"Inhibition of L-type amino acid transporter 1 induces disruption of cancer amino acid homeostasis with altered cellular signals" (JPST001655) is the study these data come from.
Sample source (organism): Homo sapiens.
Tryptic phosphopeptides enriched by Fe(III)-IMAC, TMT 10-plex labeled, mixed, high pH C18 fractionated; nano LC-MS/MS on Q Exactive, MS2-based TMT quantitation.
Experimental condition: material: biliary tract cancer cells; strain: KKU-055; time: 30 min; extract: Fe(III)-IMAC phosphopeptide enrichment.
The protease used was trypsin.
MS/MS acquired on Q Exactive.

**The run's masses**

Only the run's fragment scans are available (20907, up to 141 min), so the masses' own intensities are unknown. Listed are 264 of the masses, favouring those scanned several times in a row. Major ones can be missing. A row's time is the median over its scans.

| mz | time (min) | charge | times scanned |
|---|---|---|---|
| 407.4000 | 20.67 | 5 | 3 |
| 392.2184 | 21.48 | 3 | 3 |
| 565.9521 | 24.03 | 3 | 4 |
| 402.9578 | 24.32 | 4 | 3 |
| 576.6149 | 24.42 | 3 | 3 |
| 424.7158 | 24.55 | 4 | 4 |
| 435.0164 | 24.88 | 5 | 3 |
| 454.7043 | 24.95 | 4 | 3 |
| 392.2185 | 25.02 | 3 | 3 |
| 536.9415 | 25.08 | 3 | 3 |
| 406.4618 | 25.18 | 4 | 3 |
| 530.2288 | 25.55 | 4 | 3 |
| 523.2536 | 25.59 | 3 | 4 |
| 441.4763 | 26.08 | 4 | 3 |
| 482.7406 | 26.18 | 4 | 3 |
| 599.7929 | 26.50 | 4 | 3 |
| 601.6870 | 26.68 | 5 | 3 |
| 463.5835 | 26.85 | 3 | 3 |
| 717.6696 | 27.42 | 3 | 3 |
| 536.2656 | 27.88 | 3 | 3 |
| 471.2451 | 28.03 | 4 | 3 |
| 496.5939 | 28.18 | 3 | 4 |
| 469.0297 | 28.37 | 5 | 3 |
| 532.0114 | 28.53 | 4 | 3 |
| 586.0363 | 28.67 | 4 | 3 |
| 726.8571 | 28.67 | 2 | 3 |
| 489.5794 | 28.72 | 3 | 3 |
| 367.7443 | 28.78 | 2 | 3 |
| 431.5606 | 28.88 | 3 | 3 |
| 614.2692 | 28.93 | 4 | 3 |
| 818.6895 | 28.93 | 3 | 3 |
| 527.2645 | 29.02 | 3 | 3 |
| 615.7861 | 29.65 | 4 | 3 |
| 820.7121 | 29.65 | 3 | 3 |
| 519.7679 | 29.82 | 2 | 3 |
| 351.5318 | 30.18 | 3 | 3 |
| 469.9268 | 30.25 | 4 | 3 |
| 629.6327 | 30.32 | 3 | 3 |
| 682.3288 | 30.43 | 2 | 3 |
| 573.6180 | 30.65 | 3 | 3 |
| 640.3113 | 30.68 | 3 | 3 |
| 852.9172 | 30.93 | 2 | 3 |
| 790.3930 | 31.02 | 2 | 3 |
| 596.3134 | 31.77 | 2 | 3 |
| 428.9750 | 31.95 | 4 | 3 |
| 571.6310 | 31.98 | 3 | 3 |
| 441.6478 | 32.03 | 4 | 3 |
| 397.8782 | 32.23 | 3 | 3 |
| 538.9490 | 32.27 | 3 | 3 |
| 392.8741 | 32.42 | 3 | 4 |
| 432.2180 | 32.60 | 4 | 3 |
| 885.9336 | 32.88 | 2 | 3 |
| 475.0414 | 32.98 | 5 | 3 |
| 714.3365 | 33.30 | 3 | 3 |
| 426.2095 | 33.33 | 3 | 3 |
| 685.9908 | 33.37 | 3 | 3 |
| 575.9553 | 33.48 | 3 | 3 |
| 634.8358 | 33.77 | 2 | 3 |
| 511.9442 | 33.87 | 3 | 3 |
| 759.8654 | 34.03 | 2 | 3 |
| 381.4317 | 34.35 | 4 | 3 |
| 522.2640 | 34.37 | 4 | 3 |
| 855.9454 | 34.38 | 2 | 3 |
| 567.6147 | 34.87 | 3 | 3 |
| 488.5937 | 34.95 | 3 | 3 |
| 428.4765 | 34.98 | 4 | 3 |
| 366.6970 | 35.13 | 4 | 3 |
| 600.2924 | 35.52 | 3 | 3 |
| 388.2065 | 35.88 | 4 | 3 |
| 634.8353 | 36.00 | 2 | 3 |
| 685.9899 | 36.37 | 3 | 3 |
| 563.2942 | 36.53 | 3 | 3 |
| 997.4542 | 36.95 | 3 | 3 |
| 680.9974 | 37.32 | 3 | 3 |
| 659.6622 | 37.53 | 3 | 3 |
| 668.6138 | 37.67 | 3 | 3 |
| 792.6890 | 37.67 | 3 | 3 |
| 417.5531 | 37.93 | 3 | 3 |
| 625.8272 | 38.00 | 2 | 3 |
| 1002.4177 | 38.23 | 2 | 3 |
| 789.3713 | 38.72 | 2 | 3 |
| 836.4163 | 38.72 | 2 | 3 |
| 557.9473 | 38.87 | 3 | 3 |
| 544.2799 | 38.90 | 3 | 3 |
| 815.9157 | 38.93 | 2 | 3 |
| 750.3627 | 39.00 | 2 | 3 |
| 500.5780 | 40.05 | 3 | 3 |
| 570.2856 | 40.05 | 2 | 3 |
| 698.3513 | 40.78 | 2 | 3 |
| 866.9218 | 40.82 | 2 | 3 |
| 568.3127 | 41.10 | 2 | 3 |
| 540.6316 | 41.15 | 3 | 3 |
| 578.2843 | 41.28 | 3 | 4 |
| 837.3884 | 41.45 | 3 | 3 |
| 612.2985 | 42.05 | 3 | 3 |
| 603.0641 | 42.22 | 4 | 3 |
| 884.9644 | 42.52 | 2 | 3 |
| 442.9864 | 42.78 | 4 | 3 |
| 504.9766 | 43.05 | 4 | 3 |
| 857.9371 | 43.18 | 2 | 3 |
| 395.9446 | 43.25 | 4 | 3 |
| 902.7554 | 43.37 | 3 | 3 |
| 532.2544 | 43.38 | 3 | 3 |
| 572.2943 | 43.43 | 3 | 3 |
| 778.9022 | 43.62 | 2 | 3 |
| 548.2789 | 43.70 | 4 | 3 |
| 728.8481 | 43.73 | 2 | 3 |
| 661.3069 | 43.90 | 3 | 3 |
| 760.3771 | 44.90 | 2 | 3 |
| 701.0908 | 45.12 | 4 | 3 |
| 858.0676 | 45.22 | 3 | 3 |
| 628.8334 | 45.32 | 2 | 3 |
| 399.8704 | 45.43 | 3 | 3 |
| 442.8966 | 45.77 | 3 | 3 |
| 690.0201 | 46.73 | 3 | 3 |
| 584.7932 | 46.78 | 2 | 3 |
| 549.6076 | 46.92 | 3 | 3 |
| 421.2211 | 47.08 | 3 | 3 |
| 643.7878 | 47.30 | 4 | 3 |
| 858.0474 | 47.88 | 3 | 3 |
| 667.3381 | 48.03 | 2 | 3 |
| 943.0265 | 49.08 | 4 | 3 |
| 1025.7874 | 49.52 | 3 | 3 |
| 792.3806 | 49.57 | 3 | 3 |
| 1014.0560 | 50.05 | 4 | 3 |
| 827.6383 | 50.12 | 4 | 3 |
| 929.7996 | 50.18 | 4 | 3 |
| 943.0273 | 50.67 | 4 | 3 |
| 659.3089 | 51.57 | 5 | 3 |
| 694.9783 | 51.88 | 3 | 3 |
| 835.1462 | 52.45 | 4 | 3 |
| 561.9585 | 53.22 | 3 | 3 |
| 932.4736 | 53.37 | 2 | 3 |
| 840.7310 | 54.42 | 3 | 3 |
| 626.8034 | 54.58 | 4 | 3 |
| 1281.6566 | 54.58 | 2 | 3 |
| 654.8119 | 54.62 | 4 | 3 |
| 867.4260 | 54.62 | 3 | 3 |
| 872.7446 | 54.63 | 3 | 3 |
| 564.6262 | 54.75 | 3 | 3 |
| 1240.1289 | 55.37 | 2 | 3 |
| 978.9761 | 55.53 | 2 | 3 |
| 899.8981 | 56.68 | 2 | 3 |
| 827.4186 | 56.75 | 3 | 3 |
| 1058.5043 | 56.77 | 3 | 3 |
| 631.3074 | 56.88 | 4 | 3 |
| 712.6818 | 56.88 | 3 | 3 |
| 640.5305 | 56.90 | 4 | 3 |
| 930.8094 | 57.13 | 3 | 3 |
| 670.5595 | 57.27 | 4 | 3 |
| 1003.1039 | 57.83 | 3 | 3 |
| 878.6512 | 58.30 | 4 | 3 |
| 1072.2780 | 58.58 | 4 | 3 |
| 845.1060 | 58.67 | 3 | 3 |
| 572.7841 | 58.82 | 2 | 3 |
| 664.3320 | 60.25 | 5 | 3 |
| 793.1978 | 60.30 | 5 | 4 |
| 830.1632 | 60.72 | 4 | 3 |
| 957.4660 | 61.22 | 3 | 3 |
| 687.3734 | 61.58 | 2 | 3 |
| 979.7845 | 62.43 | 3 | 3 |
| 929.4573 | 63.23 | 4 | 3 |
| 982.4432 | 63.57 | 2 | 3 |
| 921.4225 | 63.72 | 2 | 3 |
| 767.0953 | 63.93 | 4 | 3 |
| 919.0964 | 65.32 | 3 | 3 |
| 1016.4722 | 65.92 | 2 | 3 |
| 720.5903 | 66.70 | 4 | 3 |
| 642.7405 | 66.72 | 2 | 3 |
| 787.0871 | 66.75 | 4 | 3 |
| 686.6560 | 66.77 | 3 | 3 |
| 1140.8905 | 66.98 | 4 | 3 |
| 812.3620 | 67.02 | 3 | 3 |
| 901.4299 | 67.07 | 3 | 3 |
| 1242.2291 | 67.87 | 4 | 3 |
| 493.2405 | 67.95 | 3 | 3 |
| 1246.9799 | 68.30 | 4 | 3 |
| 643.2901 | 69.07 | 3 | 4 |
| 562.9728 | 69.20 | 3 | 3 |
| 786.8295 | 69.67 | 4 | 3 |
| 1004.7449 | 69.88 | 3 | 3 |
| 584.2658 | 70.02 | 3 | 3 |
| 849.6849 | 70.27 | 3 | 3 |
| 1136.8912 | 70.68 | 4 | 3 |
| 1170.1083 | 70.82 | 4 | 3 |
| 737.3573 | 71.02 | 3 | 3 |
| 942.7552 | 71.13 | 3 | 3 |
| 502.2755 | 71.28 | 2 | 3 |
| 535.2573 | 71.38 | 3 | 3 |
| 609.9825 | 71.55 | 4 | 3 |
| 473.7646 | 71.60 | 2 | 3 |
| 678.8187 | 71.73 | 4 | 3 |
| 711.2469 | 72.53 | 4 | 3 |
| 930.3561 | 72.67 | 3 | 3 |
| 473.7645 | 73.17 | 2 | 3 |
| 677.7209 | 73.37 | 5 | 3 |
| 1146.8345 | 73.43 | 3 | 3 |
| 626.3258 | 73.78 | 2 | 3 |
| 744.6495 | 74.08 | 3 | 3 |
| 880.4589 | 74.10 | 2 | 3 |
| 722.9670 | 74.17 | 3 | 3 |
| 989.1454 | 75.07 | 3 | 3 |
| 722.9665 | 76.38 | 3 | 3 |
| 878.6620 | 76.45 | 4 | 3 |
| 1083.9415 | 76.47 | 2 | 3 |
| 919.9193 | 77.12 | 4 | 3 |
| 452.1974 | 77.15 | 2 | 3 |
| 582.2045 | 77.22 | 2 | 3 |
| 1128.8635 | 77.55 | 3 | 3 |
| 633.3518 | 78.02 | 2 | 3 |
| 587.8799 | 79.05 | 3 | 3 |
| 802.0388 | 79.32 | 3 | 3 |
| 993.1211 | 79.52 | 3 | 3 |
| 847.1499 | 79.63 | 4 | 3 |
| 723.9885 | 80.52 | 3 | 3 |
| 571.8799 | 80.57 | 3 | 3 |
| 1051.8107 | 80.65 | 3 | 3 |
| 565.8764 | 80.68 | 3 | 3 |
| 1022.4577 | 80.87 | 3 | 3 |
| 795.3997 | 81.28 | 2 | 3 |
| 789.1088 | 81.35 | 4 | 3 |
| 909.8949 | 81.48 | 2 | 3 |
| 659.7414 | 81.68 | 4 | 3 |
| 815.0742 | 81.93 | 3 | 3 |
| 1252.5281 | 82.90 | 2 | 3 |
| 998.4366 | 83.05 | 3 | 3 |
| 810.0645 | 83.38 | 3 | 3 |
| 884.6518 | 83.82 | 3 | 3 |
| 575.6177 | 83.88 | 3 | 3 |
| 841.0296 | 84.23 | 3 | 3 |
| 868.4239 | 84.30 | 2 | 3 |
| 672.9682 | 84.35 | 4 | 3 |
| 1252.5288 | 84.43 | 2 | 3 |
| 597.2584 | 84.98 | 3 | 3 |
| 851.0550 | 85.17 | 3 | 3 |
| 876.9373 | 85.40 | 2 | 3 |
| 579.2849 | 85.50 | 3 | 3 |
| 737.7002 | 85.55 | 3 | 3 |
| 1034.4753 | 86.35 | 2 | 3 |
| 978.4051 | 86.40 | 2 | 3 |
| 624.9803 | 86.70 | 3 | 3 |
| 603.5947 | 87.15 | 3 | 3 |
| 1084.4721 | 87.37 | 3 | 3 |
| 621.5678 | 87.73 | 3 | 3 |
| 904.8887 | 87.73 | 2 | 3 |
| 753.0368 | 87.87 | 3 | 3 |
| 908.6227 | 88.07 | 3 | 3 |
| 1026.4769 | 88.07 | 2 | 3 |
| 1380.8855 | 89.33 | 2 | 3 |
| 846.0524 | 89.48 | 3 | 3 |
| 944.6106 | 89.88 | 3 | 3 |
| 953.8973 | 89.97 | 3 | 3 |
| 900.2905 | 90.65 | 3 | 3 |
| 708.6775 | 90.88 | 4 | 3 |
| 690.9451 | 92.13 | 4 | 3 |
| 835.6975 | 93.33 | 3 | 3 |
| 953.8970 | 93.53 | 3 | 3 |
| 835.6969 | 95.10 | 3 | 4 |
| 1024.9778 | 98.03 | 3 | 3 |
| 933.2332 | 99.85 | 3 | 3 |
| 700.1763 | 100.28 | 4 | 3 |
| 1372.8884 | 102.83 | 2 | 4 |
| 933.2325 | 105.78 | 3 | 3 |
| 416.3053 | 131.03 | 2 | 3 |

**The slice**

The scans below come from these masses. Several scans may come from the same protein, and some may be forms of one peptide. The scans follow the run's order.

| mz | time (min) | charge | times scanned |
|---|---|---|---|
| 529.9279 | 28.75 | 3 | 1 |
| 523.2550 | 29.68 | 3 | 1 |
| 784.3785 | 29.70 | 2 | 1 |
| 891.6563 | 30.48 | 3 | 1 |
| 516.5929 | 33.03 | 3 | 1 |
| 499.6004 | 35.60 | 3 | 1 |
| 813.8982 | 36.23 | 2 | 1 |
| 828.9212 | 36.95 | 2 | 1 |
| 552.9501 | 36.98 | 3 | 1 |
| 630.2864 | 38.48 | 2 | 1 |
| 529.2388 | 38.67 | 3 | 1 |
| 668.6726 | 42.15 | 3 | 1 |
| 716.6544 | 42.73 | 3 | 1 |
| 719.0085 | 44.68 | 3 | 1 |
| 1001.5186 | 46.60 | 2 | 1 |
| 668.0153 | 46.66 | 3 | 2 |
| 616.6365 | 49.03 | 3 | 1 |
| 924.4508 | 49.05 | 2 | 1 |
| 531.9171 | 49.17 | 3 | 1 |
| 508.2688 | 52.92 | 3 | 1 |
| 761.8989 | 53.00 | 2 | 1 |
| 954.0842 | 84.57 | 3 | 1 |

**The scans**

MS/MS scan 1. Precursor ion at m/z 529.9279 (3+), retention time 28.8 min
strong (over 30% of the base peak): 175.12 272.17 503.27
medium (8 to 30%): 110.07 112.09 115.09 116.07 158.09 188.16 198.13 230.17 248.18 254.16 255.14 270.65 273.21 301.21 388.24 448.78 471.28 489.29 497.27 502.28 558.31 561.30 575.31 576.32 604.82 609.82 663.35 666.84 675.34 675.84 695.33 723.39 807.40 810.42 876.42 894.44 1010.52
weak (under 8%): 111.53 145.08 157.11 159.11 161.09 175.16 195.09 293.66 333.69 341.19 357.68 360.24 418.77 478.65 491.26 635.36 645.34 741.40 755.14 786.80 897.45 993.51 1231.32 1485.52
Peptide: (tmt)-ASTSSSGSVRS(ph)PR
P(correct): 0.99
Protein: Protein ELFN1 (ELFN1, P0C7U0)
Peaks accounted for: immonium R-NH3 = 112.09, y1-H2O = 157.11, y1-NH3 = 158.09, y1 = 175.12, intact tag = 230.17, y2-H2O = 254.16, y2-NH3 = 255.14, y2 = 272.17, a1 = 273.21, b1 = 301.21, y3-H3PO4 = 341.19, a2 = 360.24, b2 = 388.24, b3-H2O = 471.28, b3 = 489.29, prec-H3PO4+++ = 497.27, b4-H2O = 558.31, b10++ = 575.31, b4 = 576.32, b11-H3PO4++ = 609.82, a5 = 635.36, b5-H2O = 645.34, b5 = 663.35, b7 = 807.40, b8-H2O = 876.42, b8 = 894.44, b9 = 993.51

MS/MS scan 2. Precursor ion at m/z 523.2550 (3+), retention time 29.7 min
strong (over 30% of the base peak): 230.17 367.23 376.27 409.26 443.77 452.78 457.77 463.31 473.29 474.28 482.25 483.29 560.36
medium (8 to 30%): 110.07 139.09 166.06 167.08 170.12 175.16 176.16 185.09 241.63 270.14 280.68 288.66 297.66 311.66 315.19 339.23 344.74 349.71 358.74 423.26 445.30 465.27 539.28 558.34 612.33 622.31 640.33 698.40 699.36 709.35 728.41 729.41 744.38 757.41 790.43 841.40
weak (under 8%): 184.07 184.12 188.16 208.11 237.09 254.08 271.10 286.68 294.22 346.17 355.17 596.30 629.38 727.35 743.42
Peptide: (tmt)-HDGTSNS(ph)PSK(tmt)
P(correct): 0.75
Lower-ranked matches: (tmt)-HDGTS(ph)NSPSK(tmt) (confidence 0.15); (tmt)-HDGT(ph)SNSPSK(tmt) (confidence 0.05)
Too few site-determining ions to place the modification firmly.
Protein: Zinc finger protein 800 (ZNF800, Q2TB10)
Fragments explained for the first candidate: immonium H = 110.07, internal PS-H2O = 167.08, b1++ = 184.12, internal PS = 185.09, intact tag = 230.17, b2++ = 241.63, b3++ = 270.14, y3++ = 280.68, b4-H2O++ = 311.66, y4-H3PO4++ = 315.19, a1 = 339.23, b5-H2O++ = 355.17, b1 = 367.23, y1 = 376.27, y2-H2O = 445.30, y2 = 463.31, b2 = 482.25, b3 = 539.28, y3 = 560.36, a4 = 612.33, b4-H2O = 622.31, y4-H3PO4 = 629.38, b4 = 640.33, a5 = 699.36, b5-H2O = 709.35, b5 = 727.35, y5-H3PO4 = 743.42, b6 = 841.40

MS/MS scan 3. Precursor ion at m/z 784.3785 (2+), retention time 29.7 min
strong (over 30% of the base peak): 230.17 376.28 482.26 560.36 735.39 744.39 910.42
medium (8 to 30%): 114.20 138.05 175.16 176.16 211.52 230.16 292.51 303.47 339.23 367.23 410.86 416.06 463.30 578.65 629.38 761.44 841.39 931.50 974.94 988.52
Peptide: (tmt)-HDGTSNS(ph)PSK(tmt)
P(correct): 0.75
Lower-ranked matches: (tmt)-HDGTS(ph)NSPSK(tmt) (confidence 0.20)
Too few site-determining ions to place the modification firmly.
Protein: Zinc finger protein 800 (ZNF800, Q2TB10)
Fragments explained for the first candidate: intact tag = 230.17, a1 = 339.23, b1 = 367.23, y1 = 376.28, y2 = 463.30, b2 = 482.26, y3 = 560.36, y4-H3PO4 = 629.38, prec-H3PO4++ = 735.39, b6 = 841.39, b7-H3PO4 = 910.42, y7-H3PO4 = 931.50, y8-H3PO4 = 988.52

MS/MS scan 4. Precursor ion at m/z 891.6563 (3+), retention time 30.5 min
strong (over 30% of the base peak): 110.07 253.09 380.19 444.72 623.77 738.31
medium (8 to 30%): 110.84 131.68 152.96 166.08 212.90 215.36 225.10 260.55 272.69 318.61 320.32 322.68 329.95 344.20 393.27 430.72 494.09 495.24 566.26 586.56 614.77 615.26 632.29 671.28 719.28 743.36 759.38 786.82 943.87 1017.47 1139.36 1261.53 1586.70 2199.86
Peptide: (tmt)-REEDEENDNDNES(ph)DHDEADS
P(correct): 0.85
Protein: Chromatin accessibility complex protein 1 (CHRAC1, Q9NRG0)
Peaks accounted for: immonium H = 110.07, internal DH-CO = 225.10, internal DH = 253.09, b3++ = 322.68, b4++ = 380.19, b5++ = 444.72, b7++ = 566.26, b8-NH3++ = 615.26, b8++ = 623.77, b10++ = 738.31, b4 = 759.38, b11-NH3++ = 786.82, b6 = 1017.47

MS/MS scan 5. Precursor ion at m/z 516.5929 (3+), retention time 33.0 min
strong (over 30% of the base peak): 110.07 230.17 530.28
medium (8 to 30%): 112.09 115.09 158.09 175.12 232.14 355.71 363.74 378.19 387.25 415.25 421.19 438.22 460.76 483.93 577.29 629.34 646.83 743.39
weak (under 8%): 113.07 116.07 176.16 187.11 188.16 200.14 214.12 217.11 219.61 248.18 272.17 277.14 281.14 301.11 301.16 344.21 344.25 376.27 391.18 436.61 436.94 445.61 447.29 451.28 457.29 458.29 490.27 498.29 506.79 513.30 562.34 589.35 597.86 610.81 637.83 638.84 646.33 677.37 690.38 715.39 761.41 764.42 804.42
Peptide: (tmt)-GGADVNIRHS(ph)GR
P(correct): 0.99
Protein: U1 small nuclear ribonucleoprotein 70 kDa (SNRNP70, P08621)
Peaks accounted for: immonium H = 110.07, immonium R-NH3 = 112.09, y1-NH3 = 158.09, y1 = 175.12, internal VN = 214.12, y4-H3PO4++ = 219.61, intact tag = 230.17, y2 = 232.14, y3-H3PO4 = 301.16, b2 = 344.21, a3 = 387.25, b3 = 415.25, y4-H3PO4 = 438.22, y8-H3PO4++ = 460.76, prec-H3PO4+++ = 483.93, b8++ = 506.79, b4 = 530.28, b5 = 629.34, a6 = 715.39, b6 = 743.39

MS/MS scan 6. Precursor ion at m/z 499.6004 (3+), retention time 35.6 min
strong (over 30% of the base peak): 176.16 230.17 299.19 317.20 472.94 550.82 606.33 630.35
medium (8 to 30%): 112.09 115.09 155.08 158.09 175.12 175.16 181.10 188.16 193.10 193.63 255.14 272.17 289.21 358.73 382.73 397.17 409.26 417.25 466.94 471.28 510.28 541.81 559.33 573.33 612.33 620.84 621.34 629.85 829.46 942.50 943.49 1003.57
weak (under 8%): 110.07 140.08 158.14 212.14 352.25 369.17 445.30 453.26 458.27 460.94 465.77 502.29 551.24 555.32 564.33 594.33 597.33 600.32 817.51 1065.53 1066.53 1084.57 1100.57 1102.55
Peptide: (tmt)-S(ph)PGETSK(tmt)PR
P(correct): 0.99
Protein: NSFL1 cofactor p47 (NSFL1C, Q9UNZ2)
Peaks accounted for: immonium R-NH3 = 112.09, y1-NH3 = 158.09, y1 = 175.12, intact tag = 230.17, y2-NH3 = 255.14, y2 = 272.17, y4++ = 358.73, a1 = 369.17, b1 = 397.17, y5++ = 409.26, b3-H3PO4 = 453.26, prec-H3PO4+++ = 466.94, y7++ = 502.29, y8-H2O++ = 541.81, y8++ = 550.82, b3 = 551.24, b7-H3PO4++ = 564.33, y5 = 817.51, internal PGETSK(tmt) = 829.46, y7 = 1003.57

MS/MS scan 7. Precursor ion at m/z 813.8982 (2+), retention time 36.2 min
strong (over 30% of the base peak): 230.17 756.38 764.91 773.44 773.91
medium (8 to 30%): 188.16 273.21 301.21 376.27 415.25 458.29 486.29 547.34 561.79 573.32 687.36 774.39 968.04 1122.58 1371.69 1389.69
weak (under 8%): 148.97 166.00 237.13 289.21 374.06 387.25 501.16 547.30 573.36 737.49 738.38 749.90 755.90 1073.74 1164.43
Peptide: (tmt)-ANASNS(ph)PEGNK(tmt)
P(correct): 0.99
Protein: Zinc finger protein 800 (ZNF800, Q2TB10)
Peaks accounted for: intact tag = 230.17, a1 = 273.21, b1 = 301.21, y1 = 376.27, a2 = 387.25, b2 = 415.25, a3 = 458.29, b3 = 486.29, y3 = 547.34, b4 = 573.32, b5 = 687.36, b6-H3PO4 = 756.38, prec-H3PO4++ = 764.91, y5 = 773.44

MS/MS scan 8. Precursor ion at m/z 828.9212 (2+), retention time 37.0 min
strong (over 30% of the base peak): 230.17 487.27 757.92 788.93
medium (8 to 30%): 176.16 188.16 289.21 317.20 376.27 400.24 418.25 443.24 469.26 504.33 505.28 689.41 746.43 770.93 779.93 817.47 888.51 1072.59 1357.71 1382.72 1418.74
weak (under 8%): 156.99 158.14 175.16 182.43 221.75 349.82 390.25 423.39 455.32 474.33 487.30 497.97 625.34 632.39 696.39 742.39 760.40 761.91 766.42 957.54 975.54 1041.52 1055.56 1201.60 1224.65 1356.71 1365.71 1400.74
Peptide: (tmt)-STS(ph)PSAAGGQQK(tmt)
P(correct): 0.95
Protein: Zinc finger protein 800 (ZNF800, Q2TB10)
Peaks accounted for: intact tag = 230.17, a1 = 289.21, b1 = 317.20, y1 = 376.27, a2 = 390.25, b2-H2O = 400.24, b2 = 418.25, b3-H3PO4 = 487.27, y2-NH3 = 487.30, y2 = 504.33, y3 = 632.39, y4 = 689.41, b6-H3PO4 = 742.39, y5 = 746.43, prec-H3PO4++ = 779.93, y6 = 817.47, y7 = 888.51, y8-H2O = 957.54, y8 = 975.54, y9-NH3 = 1055.56, y9 = 1072.59

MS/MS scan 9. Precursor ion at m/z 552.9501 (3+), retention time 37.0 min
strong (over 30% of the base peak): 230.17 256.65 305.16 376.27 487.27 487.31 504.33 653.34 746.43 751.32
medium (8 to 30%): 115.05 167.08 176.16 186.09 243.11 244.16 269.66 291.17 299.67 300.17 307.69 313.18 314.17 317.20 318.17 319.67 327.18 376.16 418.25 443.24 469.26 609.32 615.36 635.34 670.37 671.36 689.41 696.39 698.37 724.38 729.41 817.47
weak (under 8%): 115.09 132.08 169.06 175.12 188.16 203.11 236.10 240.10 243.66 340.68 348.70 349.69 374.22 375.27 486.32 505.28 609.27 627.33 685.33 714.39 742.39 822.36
Same neutral mass as scan 8, in a different charge state and at about the same time. Recurring here: that scan's b1, b2, y1, y2, y4, y5 and y6.
Peptide: (tmt)-STS(ph)PSAAGGQQK(tmt)
P(correct): 0.90
Lower-ranked matches: (tmt)-STSPS(ph)AAGGQQK(tmt) (confidence 0.05)
Too few site-determining ions to place the modification firmly.
Protein: Zinc finger protein 800 (ZNF800, Q2TB10)
Fragments explained for the first candidate: internal GG = 115.05, internal GQ = 186.09, intact tag = 230.17, internal GGQ = 243.11, y2-NH3++ = 244.16, b1 = 317.20, y1 = 376.27, b2 = 418.25, y2-H2O = 486.32, b3-H3PO4 = 487.27, y2-NH3 = 487.31, y2 = 504.33, y3-NH3 = 615.36, b5-H3PO4 = 671.36, y4 = 689.41, y5-NH3 = 729.41, b6-H3PO4 = 742.39, y5 = 746.43, b5-H2O = 751.32, y6 = 817.47, b6-H2O = 822.36

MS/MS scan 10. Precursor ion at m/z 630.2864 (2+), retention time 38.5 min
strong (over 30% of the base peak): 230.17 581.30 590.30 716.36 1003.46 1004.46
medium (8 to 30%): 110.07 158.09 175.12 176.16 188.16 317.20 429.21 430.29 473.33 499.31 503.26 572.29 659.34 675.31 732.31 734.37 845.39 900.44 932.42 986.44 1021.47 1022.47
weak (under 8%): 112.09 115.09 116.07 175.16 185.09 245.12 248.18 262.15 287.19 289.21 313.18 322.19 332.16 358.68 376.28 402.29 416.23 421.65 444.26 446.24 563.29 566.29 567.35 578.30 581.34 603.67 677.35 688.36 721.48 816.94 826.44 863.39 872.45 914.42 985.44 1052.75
Peptide: (tmt)-SIS(ph)C(cam)GPSSR
P(correct): 0.99
Protein: Isoform 2 of Myomegalin (PDE4DIP, Q5VU43-2) (or a close relative)
Peaks accounted for: immonium R-NH3 = 112.09, y1-NH3 = 158.09, y1 = 175.12, intact tag = 230.17, y2-NH3 = 245.12, y2 = 262.15, a1 = 289.21, b1 = 317.20, y3-NH3 = 332.16, a2 = 402.29, y4-NH3 = 429.21, b2 = 430.29, y4 = 446.24, b3-H3PO4 = 499.31, y5 = 503.26, prec-H3PO4++ = 581.30, b4-H3PO4 = 659.34, b5-H3PO4 = 716.36, y7-H3PO4 = 732.31, y8-H3PO4 = 845.39, b7-H3PO4 = 900.44

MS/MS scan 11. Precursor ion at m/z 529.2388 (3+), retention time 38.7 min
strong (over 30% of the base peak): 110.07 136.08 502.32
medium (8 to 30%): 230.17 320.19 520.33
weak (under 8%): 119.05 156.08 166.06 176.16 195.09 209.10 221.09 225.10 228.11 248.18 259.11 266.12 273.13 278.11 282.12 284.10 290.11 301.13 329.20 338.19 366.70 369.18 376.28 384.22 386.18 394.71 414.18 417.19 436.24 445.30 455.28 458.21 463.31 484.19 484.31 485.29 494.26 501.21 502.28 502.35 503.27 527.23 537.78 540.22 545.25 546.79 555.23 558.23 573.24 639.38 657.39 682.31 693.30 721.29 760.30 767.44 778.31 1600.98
Peptide: (ac)-AYHSGYGAHGS(ph)K(tmt)
P(correct): 0.99
Protein: Protein YIF1A (YIF1A, O95070)
Peaks accounted for: immonium H = 110.07, immonium Y = 136.08, internal HG = 195.09, internal AH = 209.10, internal GY = 221.09, internal HS = 225.10, intact tag = 230.17, b2-H2O = 259.11, internal GAH = 266.12, internal YH-CO = 273.13, internal GYG = 278.11, internal HSG = 282.12, internal YH = 301.13, y4-H3PO4++ = 320.19, y4++ = 369.18, y1 = 376.28, y6-H3PO4++ = 384.22, a3 = 386.18, b3 = 414.18, y2-H3PO4 = 445.30, y8-H3PO4++ = 494.26, b4 = 501.21, y3-H3PO4 = 502.32, y9-H3PO4++ = 537.78, b5-H2O = 540.22, b5 = 558.23, y4-H3PO4 = 639.38, a6 = 693.30, b6 = 721.29, b7-H2O = 760.30, y6-H3PO4 = 767.44, b7 = 778.31

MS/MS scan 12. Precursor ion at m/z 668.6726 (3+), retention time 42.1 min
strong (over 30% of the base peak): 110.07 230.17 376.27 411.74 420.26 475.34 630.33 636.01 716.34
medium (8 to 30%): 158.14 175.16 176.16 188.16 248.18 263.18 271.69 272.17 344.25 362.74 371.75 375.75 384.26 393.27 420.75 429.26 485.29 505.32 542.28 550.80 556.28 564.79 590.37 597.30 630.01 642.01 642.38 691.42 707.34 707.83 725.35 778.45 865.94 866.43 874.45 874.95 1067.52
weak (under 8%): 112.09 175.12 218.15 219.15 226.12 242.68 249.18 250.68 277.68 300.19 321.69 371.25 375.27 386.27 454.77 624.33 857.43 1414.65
Peptide: (tmt)-RRLS(ph)DC(cam)ESTDVK(tmt)
P(correct): 0.99
Protein: Probable helicase senataxin (SETX, Q7Z333)
Peaks accounted for: immonium R-NH3 = 112.09, intact tag = 230.17, b2-NH3++ = 263.18, b2++ = 271.69, b4-H3PO4++ = 362.74, y1 = 376.27, b1 = 386.27, b5-H3PO4++ = 420.26, y2 = 475.34, b7-H3PO4++ = 564.79, y3 = 590.37, prec-H3PO4+++ = 636.01, y4 = 691.42, b10-H3PO4++ = 716.34, y5 = 778.45, y7 = 1067.52

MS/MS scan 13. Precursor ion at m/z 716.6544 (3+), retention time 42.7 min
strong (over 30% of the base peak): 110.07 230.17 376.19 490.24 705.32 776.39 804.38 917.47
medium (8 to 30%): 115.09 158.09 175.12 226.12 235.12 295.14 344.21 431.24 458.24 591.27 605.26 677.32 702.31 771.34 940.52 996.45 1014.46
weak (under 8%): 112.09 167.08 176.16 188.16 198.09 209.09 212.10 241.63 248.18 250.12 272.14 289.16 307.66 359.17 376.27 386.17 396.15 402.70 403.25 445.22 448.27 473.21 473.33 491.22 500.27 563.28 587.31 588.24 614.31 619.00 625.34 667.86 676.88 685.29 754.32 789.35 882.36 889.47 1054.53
Peptide: (tmt)-NSC(cam)NVLHPQS(ph)PNN(deam)SNR
P(correct): 0.55
Lower-ranked matches: (tmt)-NSC(cam)NVLHPQS(ph)PN(deam)NSNR (confidence 0.30)
Protein: Probable helicase senataxin (SETX, Q7Z333)
Fragments explained for the first candidate: immonium H = 110.07, immonium R-NH3 = 112.09, y1-NH3 = 158.09, y1 = 175.12, internal PN = 212.10, internal PQ = 226.12, intact tag = 230.17, internal HP = 235.12, y2-NH3 = 272.14, y2 = 289.16, b1 = 344.21, y3-NH3 = 359.17, y3 = 376.19, y7-H3PO4++ = 386.17, a2 = 403.25, b2 = 431.24, y4-H2O = 473.21, y4 = 491.22, a3 = 563.28, y5-NH3 = 588.24, b3 = 591.27, y5 = 605.26, a4 = 677.32, y6-NH3 = 685.29, y6 = 702.31, b4 = 705.32, y7-H3PO4 = 771.34, a5 = 776.39, b5 = 804.38, a6 = 889.47, b6 = 917.47, y9-H3PO4 = 996.45, b7 = 1054.53

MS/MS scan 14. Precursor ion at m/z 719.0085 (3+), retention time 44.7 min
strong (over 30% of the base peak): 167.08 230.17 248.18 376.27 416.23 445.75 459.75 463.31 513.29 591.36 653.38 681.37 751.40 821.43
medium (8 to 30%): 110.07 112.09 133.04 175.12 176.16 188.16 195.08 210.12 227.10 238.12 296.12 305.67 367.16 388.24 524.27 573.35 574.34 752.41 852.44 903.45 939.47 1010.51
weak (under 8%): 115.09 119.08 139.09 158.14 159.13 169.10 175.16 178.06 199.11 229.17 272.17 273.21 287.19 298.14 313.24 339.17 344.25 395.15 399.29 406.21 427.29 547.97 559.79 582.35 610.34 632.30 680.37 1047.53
Peptide: (tmt)-GEPPAAS(ph)PEASTC(cam)QSK(tmt)
P(correct): 0.99
Protein: Probable helicase senataxin (SETX, Q7Z333)
Peaks accounted for: immonium C(cam) = 133.04, internal PA = 169.10, internal EP-CO = 199.11, internal EP = 227.10, intact tag = 230.17, b1 = 287.19, internal PEA = 298.14, y1 = 376.27, a2 = 388.24, b2 = 416.23, y2 = 463.31, b3 = 513.29, y3-H2O = 573.35, y3-NH3 = 574.34, a4 = 582.35, y3 = 591.36, b4 = 610.34, a5 = 653.38, b5 = 681.37, y4 = 751.40, b6 = 752.41, b7-H3PO4 = 821.43, y5 = 852.44, y6 = 939.47, y7 = 1010.51, b9-H3PO4 = 1047.53

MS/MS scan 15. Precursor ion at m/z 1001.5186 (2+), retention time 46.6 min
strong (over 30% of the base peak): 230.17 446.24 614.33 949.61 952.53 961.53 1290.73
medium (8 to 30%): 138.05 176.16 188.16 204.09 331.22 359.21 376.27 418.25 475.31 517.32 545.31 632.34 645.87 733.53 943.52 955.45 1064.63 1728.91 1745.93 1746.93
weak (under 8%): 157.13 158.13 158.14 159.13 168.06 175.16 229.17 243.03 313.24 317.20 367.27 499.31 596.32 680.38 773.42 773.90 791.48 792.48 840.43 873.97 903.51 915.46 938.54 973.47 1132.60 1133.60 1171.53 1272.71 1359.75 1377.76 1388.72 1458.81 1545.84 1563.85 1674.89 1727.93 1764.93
Peptide: (tmt)-ESVS(ph)PEDSEK(tmt)K(tmt)
P(correct): 0.99
Protein: Replication factor C subunit 1 (RFC1, P35251)
Peaks accounted for: intact tag = 230.17, a1 = 331.22, b1 = 359.21, y1 = 376.27, a2 = 418.25, b2 = 446.24, a3 = 517.32, b3 = 545.31, b4-H3PO4 = 614.33, y7++ = 645.87, y8-H3PO4++ = 680.38, y2 = 733.53, y10-H3PO4++ = 773.42, b6-H3PO4 = 840.43, internal PEDSEK(tmt) = 915.46, y4 = 949.61, prec-H3PO4++ = 952.53, b7-H3PO4 = 955.45, y5 = 1064.63, b9-H3PO4 = 1171.53, y7-H2O = 1272.71, y7 = 1290.73, y8-H3PO4 = 1359.75, y9-H3PO4 = 1458.81, y10-H3PO4 = 1545.84

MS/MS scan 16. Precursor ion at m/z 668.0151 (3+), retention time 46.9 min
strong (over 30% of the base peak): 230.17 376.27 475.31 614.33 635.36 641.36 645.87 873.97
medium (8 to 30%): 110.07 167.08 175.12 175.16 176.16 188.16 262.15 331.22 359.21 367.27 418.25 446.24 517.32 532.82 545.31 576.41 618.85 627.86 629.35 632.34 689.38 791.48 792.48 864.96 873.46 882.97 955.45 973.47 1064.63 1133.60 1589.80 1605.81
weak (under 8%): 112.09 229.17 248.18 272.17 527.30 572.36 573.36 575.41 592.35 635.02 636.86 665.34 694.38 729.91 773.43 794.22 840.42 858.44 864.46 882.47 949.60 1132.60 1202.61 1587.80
The same neutral mass as scan 15, at another charge and at about the same time. Shared peaks include scan 15's b1, b2, b3, y1, y4, y5 and y7++.
Peptide: (tmt)-ESVS(ph)PEDSEK(tmt)K(tmt)
P(correct): 0.99
Protein: Replication factor C subunit 1 (RFC1, P35251)
Peaks accounted for: intact tag = 230.17, a1 = 331.22, b1 = 359.21, y2++ = 367.27, y1 = 376.27, a2 = 418.25, b2 = 446.24, y4++ = 475.31, a3 = 517.32, b3-H2O = 527.30, y5++ = 532.82, b3 = 545.31, b4-H3PO4 = 614.33, prec-H3PO4+++ = 635.36, y7-H2O++ = 636.86, y7++ = 645.87, y9-H3PO4++ = 729.91, y10-H3PO4++ = 773.43, b6-H3PO4 = 840.42, y4 = 949.60, b7-H3PO4 = 955.45, y5 = 1064.63

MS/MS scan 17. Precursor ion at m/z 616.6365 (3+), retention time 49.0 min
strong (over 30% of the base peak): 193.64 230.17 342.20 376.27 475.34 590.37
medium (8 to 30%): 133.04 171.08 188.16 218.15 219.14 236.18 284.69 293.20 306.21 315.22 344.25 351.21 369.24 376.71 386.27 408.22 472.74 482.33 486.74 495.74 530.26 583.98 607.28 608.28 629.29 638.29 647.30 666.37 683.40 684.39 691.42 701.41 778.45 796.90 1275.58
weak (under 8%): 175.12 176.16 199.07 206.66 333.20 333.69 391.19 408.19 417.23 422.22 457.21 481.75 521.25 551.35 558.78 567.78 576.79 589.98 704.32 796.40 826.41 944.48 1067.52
Relative to scan 12, the neutral mass is about 156.11 Da lighter. Recurring here: that scan's b1, y1, y2, y3, y4, y5 and y7. Moved by the same mass, divided by the ion's charge: scan 12's b2++ to 193.64 (b1++ here).
Peptide: (tmt)-RLS(ph)DC(cam)ESTDVK(tmt)
P(correct): 0.99
Protein: Probable helicase senataxin (SETX, Q7Z333)
Peaks accounted for: immonium C(cam) = 133.04, b1++ = 193.64, intact tag = 230.17, b3-H3PO4++ = 284.69, b4-H3PO4++ = 342.20, y1 = 376.27, b1 = 386.27, b4++ = 391.19, b5-H3PO4++ = 422.22, y2 = 475.34, b2-NH3 = 482.33, b6-H3PO4++ = 486.74, b7-H3PO4++ = 530.26, prec-H3PO4+++ = 583.98, y3 = 590.37, b9-H3PO4++ = 638.29, b4-H3PO4 = 683.40, y4 = 691.42, y5 = 778.45, y7 = 1067.52, b9-H3PO4 = 1275.58

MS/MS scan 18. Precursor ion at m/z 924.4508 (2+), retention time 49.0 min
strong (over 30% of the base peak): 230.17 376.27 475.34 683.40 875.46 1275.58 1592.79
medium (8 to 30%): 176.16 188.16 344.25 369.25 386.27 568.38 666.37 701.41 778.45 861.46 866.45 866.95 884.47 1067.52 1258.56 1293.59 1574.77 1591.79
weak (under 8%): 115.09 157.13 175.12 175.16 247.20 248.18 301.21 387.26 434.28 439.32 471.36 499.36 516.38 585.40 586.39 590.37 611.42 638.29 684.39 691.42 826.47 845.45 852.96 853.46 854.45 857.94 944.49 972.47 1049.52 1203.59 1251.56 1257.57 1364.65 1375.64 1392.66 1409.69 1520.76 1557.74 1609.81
The same neutral mass as scan 17, at another charge and at about the same time. Recurring here: that scan's b1, y1, y2, y3, y4, y5 and y7.
Peptide: (tmt)-RLS(ph)DC(cam)ESTDVK(tmt)
P(correct): 0.65
Lower-ranked matches: (tmt)-RLSDC(cam)ES(ph)TDVK(tmt) (confidence 0.30)
Too few site-determining ions to place the modification firmly.
Protein: Probable helicase senataxin (SETX, Q7Z333)
Fragments explained for the first candidate: intact tag = 230.17, y1 = 376.27, b1 = 386.27, a2 = 471.36, y2 = 475.34, b2 = 499.36, b3-H3PO4 = 568.38, y3 = 590.37, b9-H3PO4++ = 638.29, b4-H3PO4 = 683.40, y4 = 691.42, y5 = 778.45, prec-H3PO4++ = 875.46, b6-H3PO4 = 972.47, y7-H2O = 1049.52, y7 = 1067.52, y9-H3PO4 = 1251.56, b9-H3PO4 = 1275.58, y10-H3PO4 = 1364.65

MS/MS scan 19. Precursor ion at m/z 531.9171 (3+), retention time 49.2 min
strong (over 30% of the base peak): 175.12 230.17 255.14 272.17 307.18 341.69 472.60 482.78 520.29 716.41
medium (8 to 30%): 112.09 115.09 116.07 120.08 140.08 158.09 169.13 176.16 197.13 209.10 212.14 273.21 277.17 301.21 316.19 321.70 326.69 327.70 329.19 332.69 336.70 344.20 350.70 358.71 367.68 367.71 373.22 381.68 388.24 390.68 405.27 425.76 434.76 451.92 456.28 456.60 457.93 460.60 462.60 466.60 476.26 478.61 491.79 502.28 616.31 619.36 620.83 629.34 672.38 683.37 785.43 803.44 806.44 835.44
Peptide: (tmt)-ASS(ph)RS(ph)PVFTPR
P(correct): 0.90
Lower-ranked matches: (tmt)-AS(ph)SRS(ph)PVFTPR (confidence 0.05)
Too few site-determining ions to place the modification firmly.
Protein: Isoform 3 of Guanine nucleotide exchange factor VAV2 (VAV2, P52735-3)
Fragments explained for the first candidate: immonium R-NH3 = 112.09, immonium F = 120.08, y1-NH3 = 158.09, y1 = 175.12, intact tag = 230.17, y2-NH3 = 255.14, y2 = 272.17, a1 = 273.21, b1 = 301.21, b4-H3PO4++ = 307.18, internal PVF = 344.20, y6++ = 358.71, y3 = 373.22, b2 = 388.24, b5-H3PO4++ = 390.68, y4-H2O = 502.28, y4 = 520.29, y5 = 619.36, y6 = 716.41, y7-H3PO4 = 785.43

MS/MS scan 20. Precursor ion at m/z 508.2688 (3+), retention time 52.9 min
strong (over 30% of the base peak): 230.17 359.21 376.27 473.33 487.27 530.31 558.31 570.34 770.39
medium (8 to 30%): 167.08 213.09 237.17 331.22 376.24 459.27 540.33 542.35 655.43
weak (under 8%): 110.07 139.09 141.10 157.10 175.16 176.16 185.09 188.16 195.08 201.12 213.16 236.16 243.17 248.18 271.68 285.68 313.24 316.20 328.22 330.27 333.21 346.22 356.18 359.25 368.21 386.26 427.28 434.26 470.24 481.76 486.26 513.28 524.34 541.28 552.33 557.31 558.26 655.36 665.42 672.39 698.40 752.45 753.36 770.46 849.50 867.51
Peptide: (tmt)-EQAPDIS(ph)PK(tmt)
P(correct): 0.99
Protein: Probable helicase senataxin (SETX, Q7Z333)
Peaks accounted for: internal PD-CO = 185.09, internal PD = 213.09, intact tag = 230.17, y2++ = 237.17, y3-H3PO4++ = 271.68, y4-H3PO4++ = 328.22, a1 = 331.22, b1 = 359.21, y1-NH3 = 359.25, y1 = 376.27, y6-H3PO4++ = 434.26, a2 = 459.27, b2-NH3 = 470.24, y2 = 473.33, b2 = 487.27, a3 = 530.31, b3-NH3 = 541.28, y3-H3PO4 = 542.35, b3 = 558.31, b4 = 655.36, y4-H3PO4 = 655.43, b5-NH3 = 753.36, b5 = 770.39, y5-H3PO4 = 770.46, y6-H3PO4 = 867.51

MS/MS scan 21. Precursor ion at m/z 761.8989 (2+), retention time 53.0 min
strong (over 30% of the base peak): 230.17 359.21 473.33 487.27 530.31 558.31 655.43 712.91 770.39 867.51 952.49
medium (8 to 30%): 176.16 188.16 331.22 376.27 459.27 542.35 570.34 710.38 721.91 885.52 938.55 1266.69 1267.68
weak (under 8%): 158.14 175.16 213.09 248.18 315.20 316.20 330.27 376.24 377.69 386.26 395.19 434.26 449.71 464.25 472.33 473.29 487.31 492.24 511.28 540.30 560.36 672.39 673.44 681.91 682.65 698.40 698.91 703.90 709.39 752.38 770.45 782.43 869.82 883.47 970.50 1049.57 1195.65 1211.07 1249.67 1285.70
Same neutral mass as scan 20, at another charge and at about the same time. Recurring here: scan 20's b1, b2, b3, b5, y1 and y2.
Peptide: (tmt)-EQAPDIS(ph)PK(tmt)
P(correct): 0.99
Protein: Probable helicase senataxin (SETX, Q7Z333)
Peaks accounted for: internal PD = 213.09, intact tag = 230.17, a1 = 331.22, b1 = 359.21, y1 = 376.27, y6-H3PO4++ = 434.26, a2 = 459.27, y2 = 473.33, b2 = 487.27, a3 = 530.31, b3-H2O = 540.30, y3-H3PO4 = 542.35, b3 = 558.31, y4-H3PO4 = 655.43, prec-H3PO4++ = 712.91, b5-H2O = 752.38, b5 = 770.39, y5-H3PO4 = 770.45, y6-H3PO4 = 867.51, b6 = 883.47, y7-H3PO4 = 938.55, b7-H3PO4 = 952.49

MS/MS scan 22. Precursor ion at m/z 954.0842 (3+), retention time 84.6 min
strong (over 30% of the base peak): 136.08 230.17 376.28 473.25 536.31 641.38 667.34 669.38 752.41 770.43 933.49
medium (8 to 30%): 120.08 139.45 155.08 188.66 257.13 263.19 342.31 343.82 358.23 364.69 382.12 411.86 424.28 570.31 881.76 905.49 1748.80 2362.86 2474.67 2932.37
Peptide: (tmt)-QDPVTYIS(ph)ETDEEDDFMC(cam)K(tmt)
P(correct): 0.70
Lower-ranked matches: (tmt)-QDPVTYISET(ph)DEEDDFMC(cam)K(tmt) (confidence 0.30)
Too few site-determining ions to place the modification firmly.
Protein: Replication factor C subunit 1 (RFC1, P35251)
Fragments explained for the first candidate: immonium F = 120.08, immonium Y = 136.08, intact tag = 230.17, b1 = 358.23, y1 = 376.28, b2 = 473.25, y2 = 536.31, b3 = 570.31, a4 = 641.38, y3 = 667.34, b4 = 669.38, b5-H2O = 752.41, b5 = 770.43, a6 = 905.49, b6 = 933.49

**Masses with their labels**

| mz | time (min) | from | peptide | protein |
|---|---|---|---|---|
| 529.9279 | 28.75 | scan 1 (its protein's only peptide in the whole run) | (tmt)-ASTSSSGSVRS(ph)PR | ELFN1 (rests on one peptide) |
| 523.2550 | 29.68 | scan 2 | (tmt)-HDGTSNS(ph)PSK(tmt) (site uncertain) | ZNF800 |
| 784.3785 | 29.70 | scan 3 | (tmt)-HDGTSNS(ph)PSK(tmt) (site uncertain) | ZNF800 |
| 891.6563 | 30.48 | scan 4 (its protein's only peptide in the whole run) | (tmt)-REEDEENDNDNES(ph)DHDEADS | CHRAC1 (rests on one peptide) |
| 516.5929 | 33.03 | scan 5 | (tmt)-GGADVNIRHS(ph)GR | SNRNP70 |
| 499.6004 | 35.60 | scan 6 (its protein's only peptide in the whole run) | (tmt)-S(ph)PGETSK(tmt)PR | NSFL1C (rests on one peptide) |
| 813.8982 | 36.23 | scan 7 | (tmt)-ANASNS(ph)PEGNK(tmt) | ZNF800 |
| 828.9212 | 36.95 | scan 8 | (tmt)-STS(ph)PSAAGGQQK(tmt) | ZNF800 |
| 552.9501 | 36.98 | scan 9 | (tmt)-STS(ph)PSAAGGQQK(tmt) (site uncertain) | ZNF800 |
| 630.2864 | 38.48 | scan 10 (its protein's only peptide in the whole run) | (tmt)-SIS(ph)C(cam)GPSSR | PDE4DIP (or a close relative) (rests on one peptide) |
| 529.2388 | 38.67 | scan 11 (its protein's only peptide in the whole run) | (ac)-AYHSGYGAHGS(ph)K(tmt) | YIF1A (rests on one peptide) |
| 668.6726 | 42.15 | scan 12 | (tmt)-RRLS(ph)DC(cam)ESTDVK(tmt) | SETX |
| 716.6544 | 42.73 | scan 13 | (tmt)-NSC(cam)NVLHPQS(ph)PNN(deam)SNR (uncertain) | SETX |
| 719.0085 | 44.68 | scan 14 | (tmt)-GEPPAAS(ph)PEASTC(cam)QSK(tmt) | SETX |
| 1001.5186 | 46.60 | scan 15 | (tmt)-ESVS(ph)PEDSEK(tmt)K(tmt) | RFC1 |
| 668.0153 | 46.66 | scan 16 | (tmt)-ESVS(ph)PEDSEK(tmt)K(tmt) | RFC1 |
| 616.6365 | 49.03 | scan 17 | (tmt)-RLS(ph)DC(cam)ESTDVK(tmt) | SETX |
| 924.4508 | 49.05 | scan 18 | (tmt)-RLS(ph)DC(cam)ESTDVK(tmt) (site uncertain) | SETX |
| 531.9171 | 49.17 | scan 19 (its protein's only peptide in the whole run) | (tmt)-ASS(ph)RS(ph)PVFTPR (site uncertain) | VAV2 (rests on one peptide) |
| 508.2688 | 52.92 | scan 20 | (tmt)-EQAPDIS(ph)PK(tmt) | SETX |
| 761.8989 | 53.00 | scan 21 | (tmt)-EQAPDIS(ph)PK(tmt) | SETX |
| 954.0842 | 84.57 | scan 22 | (tmt)-QDPVTYIS(ph)ETDEEDDFMC(cam)K(tmt) (site uncertain) | RFC1 |

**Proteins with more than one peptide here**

- Scans 2, 3, 7, 8 and 9: 3 peptides of Zinc finger protein 800 (ZNF800, Q2TB10). These scans cover residues 460-471, 589-598 and 642-652 of its 664 residues.
- Scans 12, 13, 14, 17, 18, 20 and 21: 5 peptides of Probable helicase senataxin (SETX, Q7Z333). These scans cover residues 941-949, 1363-1374, 1654-1669 and 2606-2621 of its 2677 residues.
- Scans 15, 16 and 22: 2 peptides of Replication factor C subunit 1 (RFC1, P35251). These scans cover residues 101-119 and 365-375 of its 1148 residues.